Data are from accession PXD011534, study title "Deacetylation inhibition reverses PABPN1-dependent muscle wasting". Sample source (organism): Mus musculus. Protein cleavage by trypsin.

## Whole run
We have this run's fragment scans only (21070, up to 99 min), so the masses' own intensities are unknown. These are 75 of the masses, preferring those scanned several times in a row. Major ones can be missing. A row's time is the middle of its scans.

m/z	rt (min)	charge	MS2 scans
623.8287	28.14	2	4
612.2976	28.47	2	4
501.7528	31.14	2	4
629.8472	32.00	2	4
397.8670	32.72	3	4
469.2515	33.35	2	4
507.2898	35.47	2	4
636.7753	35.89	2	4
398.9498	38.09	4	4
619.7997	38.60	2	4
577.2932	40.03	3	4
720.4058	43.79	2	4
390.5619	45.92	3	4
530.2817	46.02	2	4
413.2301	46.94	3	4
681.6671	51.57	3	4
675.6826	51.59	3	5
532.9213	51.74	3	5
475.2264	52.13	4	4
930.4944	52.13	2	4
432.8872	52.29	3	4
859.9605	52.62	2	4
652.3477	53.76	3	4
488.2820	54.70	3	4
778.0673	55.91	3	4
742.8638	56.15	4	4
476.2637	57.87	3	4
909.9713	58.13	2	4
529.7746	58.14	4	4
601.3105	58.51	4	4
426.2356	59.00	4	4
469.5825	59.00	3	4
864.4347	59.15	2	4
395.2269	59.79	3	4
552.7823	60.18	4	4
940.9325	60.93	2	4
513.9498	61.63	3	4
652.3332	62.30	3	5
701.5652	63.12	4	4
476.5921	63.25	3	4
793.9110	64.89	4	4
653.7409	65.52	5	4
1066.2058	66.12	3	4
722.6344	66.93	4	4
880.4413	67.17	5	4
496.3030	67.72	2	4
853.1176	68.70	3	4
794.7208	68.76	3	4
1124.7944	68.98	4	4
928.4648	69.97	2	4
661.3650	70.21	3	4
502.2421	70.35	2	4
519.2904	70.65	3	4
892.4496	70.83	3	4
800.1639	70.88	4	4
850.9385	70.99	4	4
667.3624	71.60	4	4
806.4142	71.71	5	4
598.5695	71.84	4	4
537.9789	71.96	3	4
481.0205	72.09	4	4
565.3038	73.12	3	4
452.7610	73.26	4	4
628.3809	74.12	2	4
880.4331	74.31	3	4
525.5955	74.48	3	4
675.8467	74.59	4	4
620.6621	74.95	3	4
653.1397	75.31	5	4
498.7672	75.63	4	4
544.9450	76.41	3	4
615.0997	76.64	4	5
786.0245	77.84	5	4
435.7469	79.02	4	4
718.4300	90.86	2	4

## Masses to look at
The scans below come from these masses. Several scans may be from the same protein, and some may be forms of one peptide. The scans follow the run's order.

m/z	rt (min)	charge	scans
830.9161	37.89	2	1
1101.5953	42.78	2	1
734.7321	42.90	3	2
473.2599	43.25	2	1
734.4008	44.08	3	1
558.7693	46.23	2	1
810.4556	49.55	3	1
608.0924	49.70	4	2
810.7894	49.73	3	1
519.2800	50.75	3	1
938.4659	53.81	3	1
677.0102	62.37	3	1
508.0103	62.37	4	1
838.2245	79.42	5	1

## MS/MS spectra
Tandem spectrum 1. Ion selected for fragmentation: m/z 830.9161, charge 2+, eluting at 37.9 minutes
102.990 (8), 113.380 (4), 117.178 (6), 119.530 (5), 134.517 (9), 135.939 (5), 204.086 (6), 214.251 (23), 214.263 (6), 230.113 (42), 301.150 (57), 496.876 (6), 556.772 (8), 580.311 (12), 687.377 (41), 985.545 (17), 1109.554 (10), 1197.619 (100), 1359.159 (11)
Labelled peaks: 687.38: y7, 985.55: y9 +QK[Acetyl], 1197.62: y11 +PD, 230.11: b2 +TQ, 301.15: b3 +A
Ranking:
1. TQAYPDQK[Acetyl]PGTSGLR 0.90

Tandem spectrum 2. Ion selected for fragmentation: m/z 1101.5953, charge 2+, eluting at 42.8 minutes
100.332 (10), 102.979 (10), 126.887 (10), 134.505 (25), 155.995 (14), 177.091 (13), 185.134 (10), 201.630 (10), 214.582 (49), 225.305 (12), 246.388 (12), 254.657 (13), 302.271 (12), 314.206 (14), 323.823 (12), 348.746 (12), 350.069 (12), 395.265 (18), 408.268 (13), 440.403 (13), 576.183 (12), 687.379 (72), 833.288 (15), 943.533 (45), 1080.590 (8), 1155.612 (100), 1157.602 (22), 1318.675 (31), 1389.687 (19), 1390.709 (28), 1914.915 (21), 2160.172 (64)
Labelled peaks: 687.38: y7, 943.53: y9 +QK, 1155.61: y11 +PD, 1318.68: y12 +Y, 314.21: b3 +IVT, 395.27: b4-H2O
Ranking:
1. IVTVK[Acetyl]TQAYPDQKPGTSGLR via the M+1 peak 0.85

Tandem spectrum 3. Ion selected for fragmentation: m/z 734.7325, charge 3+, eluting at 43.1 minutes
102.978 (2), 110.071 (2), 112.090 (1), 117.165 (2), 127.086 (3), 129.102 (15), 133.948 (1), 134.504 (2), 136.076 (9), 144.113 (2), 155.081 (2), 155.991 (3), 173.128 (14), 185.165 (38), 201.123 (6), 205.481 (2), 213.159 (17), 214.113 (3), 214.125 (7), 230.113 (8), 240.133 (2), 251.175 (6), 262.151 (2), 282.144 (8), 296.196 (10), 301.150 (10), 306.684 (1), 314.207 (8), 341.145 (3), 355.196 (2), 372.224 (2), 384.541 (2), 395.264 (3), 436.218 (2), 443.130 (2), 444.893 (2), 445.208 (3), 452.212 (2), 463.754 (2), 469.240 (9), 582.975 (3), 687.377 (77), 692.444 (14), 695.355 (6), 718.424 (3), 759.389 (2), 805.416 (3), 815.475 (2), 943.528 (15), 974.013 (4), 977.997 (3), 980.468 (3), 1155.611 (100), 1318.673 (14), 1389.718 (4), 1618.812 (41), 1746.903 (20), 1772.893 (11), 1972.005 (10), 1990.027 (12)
Labelled peaks: 687.38: y7, 815.48: y8 +K, 943.53: y9 +Q, 1155.61: y11 +PD, 1318.67: y12 +Y, 1389.72: y13 +A, 695.36: y13²⁺, 759.39: y14²⁺ +Q, 1618.81: y15 +T, 213.16: b2 +IV, 314.21: b3 +T, 463.75: y9-NH3²⁺, 1972.01: y18-NH3, 296.20: b3-H2O, 395.26: b4-H2O, 185.17: a2, 127.09: internal PG-CO, 155.08: internal PG, 173.13: internal VT-CO, 201.12: internal VT, 230.11: internal TQ, 301.15: internal TQA, 341.15: internal PDQ, 469.24: internal PDQK, 136.08: Imm-Y
Ranking:
1. IVTVK[Acetyl]TQAYPDQKPGTSGLR via the M+1 peak 0.99

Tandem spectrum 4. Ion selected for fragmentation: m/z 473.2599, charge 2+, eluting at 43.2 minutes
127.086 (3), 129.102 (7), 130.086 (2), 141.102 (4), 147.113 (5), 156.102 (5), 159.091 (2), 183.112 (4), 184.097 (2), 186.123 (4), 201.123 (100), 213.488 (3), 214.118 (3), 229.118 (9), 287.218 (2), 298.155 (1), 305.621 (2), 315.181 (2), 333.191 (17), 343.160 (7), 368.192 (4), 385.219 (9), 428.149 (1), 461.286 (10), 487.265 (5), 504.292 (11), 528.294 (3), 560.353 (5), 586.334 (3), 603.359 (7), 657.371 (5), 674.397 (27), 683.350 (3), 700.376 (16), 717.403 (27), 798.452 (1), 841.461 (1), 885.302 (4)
Labelled peaks: 147.11: y1 +K, 333.19: y2 +W, 504.29: y3 +K[Carbamyl], 603.36: y4 +V, 717.40: y5 +N, 229.12: b2 +DI, 343.16: b3 +N, 129.10: y1-H2O, 130.09: y1-NH3, 315.18: y2-H2O, 487.27: y3-NH3, 586.33: y4-NH3, 700.38: y5-NH3, 201.12: a2, 186.12: internal NV-CO, 214.12: internal NV, 385.22: internal NVK[Carbamyl], 159.09: Imm-W
Ranking:
1. DINVK[Carbamyl]WK 0.90

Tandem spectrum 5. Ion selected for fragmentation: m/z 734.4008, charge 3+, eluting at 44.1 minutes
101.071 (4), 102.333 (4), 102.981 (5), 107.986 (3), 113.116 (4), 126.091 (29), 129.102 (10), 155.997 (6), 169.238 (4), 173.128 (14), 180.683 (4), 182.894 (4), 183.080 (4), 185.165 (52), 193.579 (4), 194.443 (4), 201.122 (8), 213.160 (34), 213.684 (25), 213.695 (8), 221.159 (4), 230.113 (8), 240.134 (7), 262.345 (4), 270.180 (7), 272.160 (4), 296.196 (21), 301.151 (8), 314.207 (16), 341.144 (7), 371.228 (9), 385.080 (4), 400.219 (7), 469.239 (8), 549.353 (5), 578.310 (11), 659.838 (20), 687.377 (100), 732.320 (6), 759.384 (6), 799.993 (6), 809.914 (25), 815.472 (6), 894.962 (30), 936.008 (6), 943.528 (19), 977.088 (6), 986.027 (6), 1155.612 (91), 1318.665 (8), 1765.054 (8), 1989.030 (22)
Labelled peaks: 687.38: y7, 815.47: y8 +K, 943.53: y9 +Q, 1155.61: y11 +PD, 578.31: y11²⁺, 1318.67: y12 +Y, 659.84: y12²⁺, 759.38: y14²⁺ +QA, 809.91: y15²⁺ +T, 894.96: y16²⁺ +K[Acetyl], 1989.03: y18 +TV, 213.16: b2 +IV, 314.21: b3 +T, 986.03: y18-H2O²⁺, 296.20: b3-H2O, 185.17: a2, 173.13: internal VT-CO, 201.12: internal VT, 230.11: internal TQ, 270.18: internal VK[Acetyl], 272.16: internal K[Acetyl]T, 301.15: internal TQA, 341.14: internal PDQ, 371.23: internal TVK[Acetyl], 400.22: internal K[Acetyl]TQ, 469.24: internal PDQK, 101.07: Imm-Q, 126.09: Imm-K(ac)-NH3
Ranking:
1. IVTVK[Acetyl]TQAYPDQKPGTSGLR 0.99

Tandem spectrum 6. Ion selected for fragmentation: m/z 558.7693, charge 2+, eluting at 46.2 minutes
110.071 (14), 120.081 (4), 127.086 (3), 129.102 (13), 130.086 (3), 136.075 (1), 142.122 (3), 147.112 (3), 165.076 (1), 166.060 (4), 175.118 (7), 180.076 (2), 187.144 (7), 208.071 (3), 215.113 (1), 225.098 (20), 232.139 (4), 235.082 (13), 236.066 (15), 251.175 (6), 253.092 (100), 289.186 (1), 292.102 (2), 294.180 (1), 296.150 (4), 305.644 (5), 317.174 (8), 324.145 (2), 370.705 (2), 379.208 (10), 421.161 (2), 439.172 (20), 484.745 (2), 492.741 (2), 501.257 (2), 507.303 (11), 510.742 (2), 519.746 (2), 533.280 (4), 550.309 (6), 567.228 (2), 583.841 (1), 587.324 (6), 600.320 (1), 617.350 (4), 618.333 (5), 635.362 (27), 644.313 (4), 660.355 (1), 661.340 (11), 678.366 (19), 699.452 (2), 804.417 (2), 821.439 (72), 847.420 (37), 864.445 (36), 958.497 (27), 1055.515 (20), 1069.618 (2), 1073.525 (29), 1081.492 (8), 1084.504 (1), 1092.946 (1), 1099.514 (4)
Labelled peaks: 175.12: y1 +R, 232.14: y2 +G, 379.21: y3 +F, 550.31: y4 +K[Carbamyl], 678.37: y5 +Q, 864.45: y6 +W, 501.26: y7²⁺ +H, 253.09: b2 +DH, 439.17: b3 +W, 567.23: b4 +Q, 215.11: y2-NH3, 533.28: y4-NH3, 661.34: y5-NH3, 847.42: y6-NH3, 492.74: y7-NH3²⁺, 235.08: b2-H2O, 421.16: b3-H2O, 225.10: a2, 296.15: internal HW-CO, 324.15: internal HW, 110.07: Imm-H, 120.08: Imm-F
Ranking:
1. DHWQK[Carbamyl]FGR 0.90

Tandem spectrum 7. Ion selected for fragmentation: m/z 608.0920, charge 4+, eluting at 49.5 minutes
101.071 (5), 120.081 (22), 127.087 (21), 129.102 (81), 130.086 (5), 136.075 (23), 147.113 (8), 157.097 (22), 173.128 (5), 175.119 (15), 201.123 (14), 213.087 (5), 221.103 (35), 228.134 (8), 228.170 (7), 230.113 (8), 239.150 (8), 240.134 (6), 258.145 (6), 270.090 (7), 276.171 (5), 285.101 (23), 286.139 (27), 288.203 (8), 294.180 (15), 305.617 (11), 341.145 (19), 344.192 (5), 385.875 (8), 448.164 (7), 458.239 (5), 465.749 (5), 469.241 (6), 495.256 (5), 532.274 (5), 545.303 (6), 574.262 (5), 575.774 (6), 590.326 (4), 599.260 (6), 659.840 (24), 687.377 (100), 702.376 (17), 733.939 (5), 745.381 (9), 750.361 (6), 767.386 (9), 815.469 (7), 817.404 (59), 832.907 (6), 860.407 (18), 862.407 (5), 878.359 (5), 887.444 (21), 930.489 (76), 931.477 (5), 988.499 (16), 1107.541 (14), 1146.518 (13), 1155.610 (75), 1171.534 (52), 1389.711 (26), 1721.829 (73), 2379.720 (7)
Labelled peaks: 175.12: y1 +R, 288.20: y2 +L, 590.33: y6, 687.38: y7 +P, 344.19: y7²⁺, 815.47: y8 +K, 1155.61: y11 +PDQ, 385.88: y11³⁺, 659.84: y12²⁺ +Y, 1389.71: y13 +A, 228.17: b2 +VK, 240.13: internal SGL-H2O, 258.15: internal SGL, 341.15: internal PDQ, 469.24: internal PDQK, 101.07: Imm-Q, 136.08: Imm-Y
Ranking:
1. VKIVTVK[Acetyl]TQAYPDQKPGTSGLR via the M+1 peak 0.80
2. VK[Acetyl]IVTVKTQAYPDQKPGTSGLR via the M+1 peak 0.10
Same sequence; the site is what is uncertain.

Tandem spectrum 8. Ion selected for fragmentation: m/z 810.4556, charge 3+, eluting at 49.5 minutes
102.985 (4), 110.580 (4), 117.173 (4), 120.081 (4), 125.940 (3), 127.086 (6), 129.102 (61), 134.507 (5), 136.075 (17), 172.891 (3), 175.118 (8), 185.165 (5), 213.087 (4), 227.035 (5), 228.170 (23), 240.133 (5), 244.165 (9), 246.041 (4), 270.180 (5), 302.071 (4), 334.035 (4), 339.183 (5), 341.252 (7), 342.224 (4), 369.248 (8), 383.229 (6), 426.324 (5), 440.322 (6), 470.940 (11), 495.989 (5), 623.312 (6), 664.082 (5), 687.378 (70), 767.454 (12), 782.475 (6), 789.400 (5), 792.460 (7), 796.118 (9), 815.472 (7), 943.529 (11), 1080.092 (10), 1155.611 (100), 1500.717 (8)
Labelled peaks: 175.12: y1 +R, 687.38: y7, 815.47: y8 +K, 943.53: y9 +Q, 1155.61: y11 +PD, 228.17: b2 +VK, 341.25: b3 +I, 440.32: b4 +V, 213.09: internal PD, 270.18: internal VK[Acetyl], 623.31: internal PDQKPG, 136.08: Imm-Y
Ranking:
1. VKIVTVK[Acetyl]TQAYPDQKPGTSGLR via the M+1 peak 0.90

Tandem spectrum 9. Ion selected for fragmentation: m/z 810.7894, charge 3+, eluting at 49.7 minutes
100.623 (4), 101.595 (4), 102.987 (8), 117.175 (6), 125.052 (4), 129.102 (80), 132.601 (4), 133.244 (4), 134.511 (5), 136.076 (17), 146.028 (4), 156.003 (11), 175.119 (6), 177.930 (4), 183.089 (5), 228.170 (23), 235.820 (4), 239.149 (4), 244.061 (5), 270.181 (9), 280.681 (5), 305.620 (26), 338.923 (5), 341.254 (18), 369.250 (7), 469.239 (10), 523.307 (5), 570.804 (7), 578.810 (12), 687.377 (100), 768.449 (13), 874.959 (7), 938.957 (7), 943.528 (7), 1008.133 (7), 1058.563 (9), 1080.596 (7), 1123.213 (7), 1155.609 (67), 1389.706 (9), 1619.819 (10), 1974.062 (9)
Labelled peaks: 175.12: y1 +R, 687.38: y7, 943.53: y9 +QK, 1058.56: y10 +D, 1155.61: y11 +P, 1389.71: y13 +AY, 228.17: b2 +VK, 341.25: b3 +I, 270.18: internal VK[Acetyl], 469.24: internal PDQK, 136.08: Imm-Y
Ranking:
1. VKIVTVK[Acetyl]TQAYPDQKPGTSGLR via the M+2 peak 0.85

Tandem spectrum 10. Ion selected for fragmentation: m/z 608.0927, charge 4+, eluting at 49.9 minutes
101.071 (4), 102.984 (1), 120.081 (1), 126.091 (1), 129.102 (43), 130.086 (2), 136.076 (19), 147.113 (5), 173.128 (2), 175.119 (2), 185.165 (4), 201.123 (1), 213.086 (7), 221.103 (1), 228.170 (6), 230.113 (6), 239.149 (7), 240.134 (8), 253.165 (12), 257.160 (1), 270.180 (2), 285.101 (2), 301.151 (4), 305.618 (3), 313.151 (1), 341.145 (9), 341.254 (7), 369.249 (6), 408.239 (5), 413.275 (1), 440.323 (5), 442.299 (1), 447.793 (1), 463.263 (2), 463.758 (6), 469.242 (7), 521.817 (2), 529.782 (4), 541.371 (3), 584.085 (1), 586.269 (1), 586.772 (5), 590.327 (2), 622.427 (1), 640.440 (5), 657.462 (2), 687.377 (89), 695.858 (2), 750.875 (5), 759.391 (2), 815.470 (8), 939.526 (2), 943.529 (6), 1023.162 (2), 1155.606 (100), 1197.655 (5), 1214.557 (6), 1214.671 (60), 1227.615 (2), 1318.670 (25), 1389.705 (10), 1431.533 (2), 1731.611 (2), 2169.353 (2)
Labelled peaks: 175.12: y1 +R, 590.33: y6, 687.38: y7 +P, 815.47: y8 +K, 408.24: y8²⁺, 943.53: y9 +Q, 529.78: y10²⁺ +D, 1155.61: y11 +P, 1318.67: y12 +Y, 1389.71: y13 +A, 759.39: y14²⁺ +Q, 228.17: b2 +VK, 341.25: b3 +I, 440.32: b4 +V, 541.37: b5 +T, 640.44: b6 +V, 463.26: y9-H2O²⁺, 463.76: y9-NH3²⁺, 750.88: y14-NH3²⁺, 622.43: b6-H2O, 939.53: b17-H2O²⁺, 173.13: internal VT-CO, 201.12: internal VT, 213.09: internal PD, 230.11: internal TQ, 257.16: internal QK, 270.18: internal VK[Acetyl], 301.15: internal TQA, 341.15: internal PDQ, 413.28: internal IVTV, 442.30: internal KIVT, 469.24: internal PDQK, 101.07: Imm-Q, 126.09: Imm-K(ac)-NH3, 136.08: Imm-Y
Ranking:
1. VKIVTVK[Acetyl]TQAYPDQKPGTSGLR via the M+1 peak 0.99

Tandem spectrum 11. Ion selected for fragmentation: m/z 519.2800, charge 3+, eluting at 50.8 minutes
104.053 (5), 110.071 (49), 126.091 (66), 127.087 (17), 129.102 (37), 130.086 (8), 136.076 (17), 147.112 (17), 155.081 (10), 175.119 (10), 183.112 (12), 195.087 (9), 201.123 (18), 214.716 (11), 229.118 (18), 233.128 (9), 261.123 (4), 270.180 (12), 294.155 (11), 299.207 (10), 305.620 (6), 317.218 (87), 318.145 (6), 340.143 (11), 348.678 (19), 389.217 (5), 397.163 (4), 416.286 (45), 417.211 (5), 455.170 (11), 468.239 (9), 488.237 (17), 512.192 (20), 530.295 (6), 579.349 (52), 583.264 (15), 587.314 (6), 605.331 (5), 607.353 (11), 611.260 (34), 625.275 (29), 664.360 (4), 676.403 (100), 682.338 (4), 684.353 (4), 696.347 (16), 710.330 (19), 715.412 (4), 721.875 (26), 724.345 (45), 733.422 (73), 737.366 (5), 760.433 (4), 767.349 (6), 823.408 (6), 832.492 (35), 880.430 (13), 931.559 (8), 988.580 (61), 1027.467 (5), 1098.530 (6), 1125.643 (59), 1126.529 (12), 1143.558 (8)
Labelled peaks: 147.11: y1 +K, 317.22: y2 +K[Acetyl], 416.29: y3 +V, 579.35: y4 +Y, 676.40: y5 +P, 733.42: y6 +G, 832.49: y7 +V, 931.56: y8 +V, 988.58: y9 +G, 1125.64: y10 +H, 664.36: y12²⁺ +AM, 721.88: y13²⁺ +D, 229.12: b2 +ID, 625.28: b6, 724.35: b7 +V, 823.41: b8 +V, 880.43: b9 +G, 129.10: y1-H2O, 130.09: y1-NH3, 299.21: y2-H2O, 201.12: a2, 696.35: a7, 127.09: internal GP-CO, 155.08: internal GP, 195.09: internal HG, 233.13: internal PY-CO, 261.12: internal PY, 270.18: internal VK[Acetyl], 294.16: internal HGV, 318.15: internal GPY, 340.14: internal AMH, 397.16: internal AMHG, 417.21: internal VGPY, 455.17: internal DAMH, 530.30: internal PYVK[Acetyl], 104.05: Imm-M, 110.07: Imm-H, 126.09: Imm-K(ac)-NH3, 136.08: Imm-Y
Ranking:
1. IDAMHGVVGPYVK[Acetyl]K 0.99

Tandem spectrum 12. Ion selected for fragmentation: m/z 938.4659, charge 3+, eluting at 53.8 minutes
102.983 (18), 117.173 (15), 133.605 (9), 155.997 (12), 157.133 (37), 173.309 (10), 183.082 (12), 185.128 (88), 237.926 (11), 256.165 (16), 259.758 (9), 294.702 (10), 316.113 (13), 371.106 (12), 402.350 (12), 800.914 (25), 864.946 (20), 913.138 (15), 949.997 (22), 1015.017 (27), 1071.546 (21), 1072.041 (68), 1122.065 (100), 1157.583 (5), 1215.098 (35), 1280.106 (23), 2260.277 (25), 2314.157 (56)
Labelled peaks: 800.91: y14²⁺, 864.95: y15²⁺ +Q, 950.00: y16²⁺ +K[Acetyl], 1071.55: y18²⁺ +NE, 1122.07: y19²⁺ +T, 2314.16: y20 +A, 1157.58: y20²⁺, 1215.10: y21²⁺ +D, 185.13: b2 +LA, 256.17: b3 +A, 157.13: a2, 316.11: internal AED
Ranking:
1. LAAEDATNEK[Acetyl]QALQGEREGLEETLR 0.90

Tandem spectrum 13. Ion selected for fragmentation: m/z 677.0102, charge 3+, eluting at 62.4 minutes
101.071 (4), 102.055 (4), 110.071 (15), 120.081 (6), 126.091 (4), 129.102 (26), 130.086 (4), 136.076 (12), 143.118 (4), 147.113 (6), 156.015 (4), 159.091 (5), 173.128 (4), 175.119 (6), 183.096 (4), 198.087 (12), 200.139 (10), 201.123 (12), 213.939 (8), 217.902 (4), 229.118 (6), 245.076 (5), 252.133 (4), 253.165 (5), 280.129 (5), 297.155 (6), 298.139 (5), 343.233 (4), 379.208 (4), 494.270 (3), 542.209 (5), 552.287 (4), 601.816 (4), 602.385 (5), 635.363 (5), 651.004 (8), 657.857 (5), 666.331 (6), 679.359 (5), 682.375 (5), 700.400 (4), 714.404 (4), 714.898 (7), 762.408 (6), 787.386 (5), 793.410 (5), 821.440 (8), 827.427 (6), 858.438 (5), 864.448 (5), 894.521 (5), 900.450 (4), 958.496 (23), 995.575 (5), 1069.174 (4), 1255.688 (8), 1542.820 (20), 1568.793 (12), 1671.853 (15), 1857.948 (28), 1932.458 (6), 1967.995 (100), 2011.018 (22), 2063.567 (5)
Labelled peaks: 175.12: y1 +R, 379.21: y3 +FG, 635.36: y5 +QK, 821.44: y6 +W, 958.50: y7 +H, 198.09: b2-H2O, 297.16: b3-H2O, 298.14: b3-NH3, 542.21: b5-NH3, 101.07: a1, 102.06: Imm-E, 110.07: Imm-H, 120.08: Imm-F, 126.09: Imm-K(ac)-NH3, 143.12: Imm-K(ac), 159.09: Imm-W
Ranking:
1. QSVEDILK[Acetyl]DHWQKFGR via the M+1 peak 0.90

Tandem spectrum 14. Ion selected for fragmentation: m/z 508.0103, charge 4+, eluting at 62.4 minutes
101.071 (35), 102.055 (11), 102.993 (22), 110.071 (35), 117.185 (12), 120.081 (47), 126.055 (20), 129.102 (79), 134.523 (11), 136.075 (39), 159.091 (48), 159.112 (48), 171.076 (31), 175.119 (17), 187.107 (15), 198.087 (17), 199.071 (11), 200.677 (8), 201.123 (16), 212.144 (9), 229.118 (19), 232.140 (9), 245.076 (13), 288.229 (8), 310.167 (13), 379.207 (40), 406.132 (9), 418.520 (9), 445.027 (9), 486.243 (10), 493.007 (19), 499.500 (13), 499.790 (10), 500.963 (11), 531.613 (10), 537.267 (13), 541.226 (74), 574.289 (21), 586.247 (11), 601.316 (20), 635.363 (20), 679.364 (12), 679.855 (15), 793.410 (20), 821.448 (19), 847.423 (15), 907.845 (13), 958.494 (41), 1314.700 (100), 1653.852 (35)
Labelled peaks: 175.12: y1 +R, 232.14: y2 +G, 379.21: y3 +F, 635.36: y5 +QK, 821.45: y6 +W, 958.49: y7 +H, 537.27: y8²⁺ +D, 198.09: b2-H2O, 199.07: b2-NH3, 541.23: b5-H2O, 101.07: a1, 102.06: Imm-E, 110.07: Imm-H, 120.08: Imm-F, 159.09: Imm-W
Ranking:
1. QSVEDILK[Acetyl]DHWQKFGR via the M+1 peak 0.90

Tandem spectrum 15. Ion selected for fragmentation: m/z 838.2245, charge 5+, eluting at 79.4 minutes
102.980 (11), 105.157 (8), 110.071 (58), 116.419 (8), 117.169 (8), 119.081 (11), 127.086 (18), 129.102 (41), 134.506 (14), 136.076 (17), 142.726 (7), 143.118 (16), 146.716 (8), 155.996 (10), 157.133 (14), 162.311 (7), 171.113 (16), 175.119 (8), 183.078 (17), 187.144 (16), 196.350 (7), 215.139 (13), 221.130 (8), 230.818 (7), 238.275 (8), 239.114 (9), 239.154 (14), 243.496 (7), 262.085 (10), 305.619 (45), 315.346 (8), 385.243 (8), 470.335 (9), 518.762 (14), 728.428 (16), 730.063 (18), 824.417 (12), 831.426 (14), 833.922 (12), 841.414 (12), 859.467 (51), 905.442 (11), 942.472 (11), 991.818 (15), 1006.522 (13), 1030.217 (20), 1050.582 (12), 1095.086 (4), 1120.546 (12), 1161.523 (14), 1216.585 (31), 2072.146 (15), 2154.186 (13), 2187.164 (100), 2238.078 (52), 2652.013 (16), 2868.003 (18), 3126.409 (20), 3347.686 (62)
Labelled peaks: nothing assigned
Ranking: unidentified

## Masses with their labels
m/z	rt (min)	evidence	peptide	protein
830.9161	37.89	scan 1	TQAYPDQK[Acetyl]PGTSGLR	Pgm1
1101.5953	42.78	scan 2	IVTVK[Acetyl]TQAYPDQKPGTSGLR via the M+1 peak	Pgm1
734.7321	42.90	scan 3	IVTVK[Acetyl]TQAYPDQKPGTSGLR via the M+1 peak	Pgm1
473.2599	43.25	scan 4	DINVK[Carbamyl]WK	Igkc
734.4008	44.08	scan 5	IVTVK[Acetyl]TQAYPDQKPGTSGLR	Pgm1
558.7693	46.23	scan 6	DHWQK[Carbamyl]FGR	Pgm1
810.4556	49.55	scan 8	VKIVTVK[Acetyl]TQAYPDQKPGTSGLR via the M+1 peak	Pgm1
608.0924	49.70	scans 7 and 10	VKIVTVK[Acetyl]TQAYPDQKPGTSGLR via the M+1 peak	Pgm1
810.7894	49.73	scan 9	VKIVTVK[Acetyl]TQAYPDQKPGTSGLR via the M+2 peak	Pgm1
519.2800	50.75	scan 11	IDAMHGVVGPYVK[Acetyl]K	Pgm1
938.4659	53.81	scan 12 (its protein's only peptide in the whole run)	LAAEDATNEK[Acetyl]QALQGEREGLEETLR	Nefl (rests on one peptide)
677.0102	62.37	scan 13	QSVEDILK[Acetyl]DHWQKFGR via the M+1 peak	Pgm1
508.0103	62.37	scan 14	QSVEDILK[Acetyl]DHWQKFGR via the M+1 peak	Pgm1
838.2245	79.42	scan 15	unlabelled	-

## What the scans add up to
- Scans 1, 2, 3, 5, 6, 7, 8, 9, 10, 11, 13 and 14: 6 peptides of Phosphoglucomutase-1 (Pgm1, Q9D0F9). These scans cover residues 2-23, 222-235 and 407-422 of its 562 residues.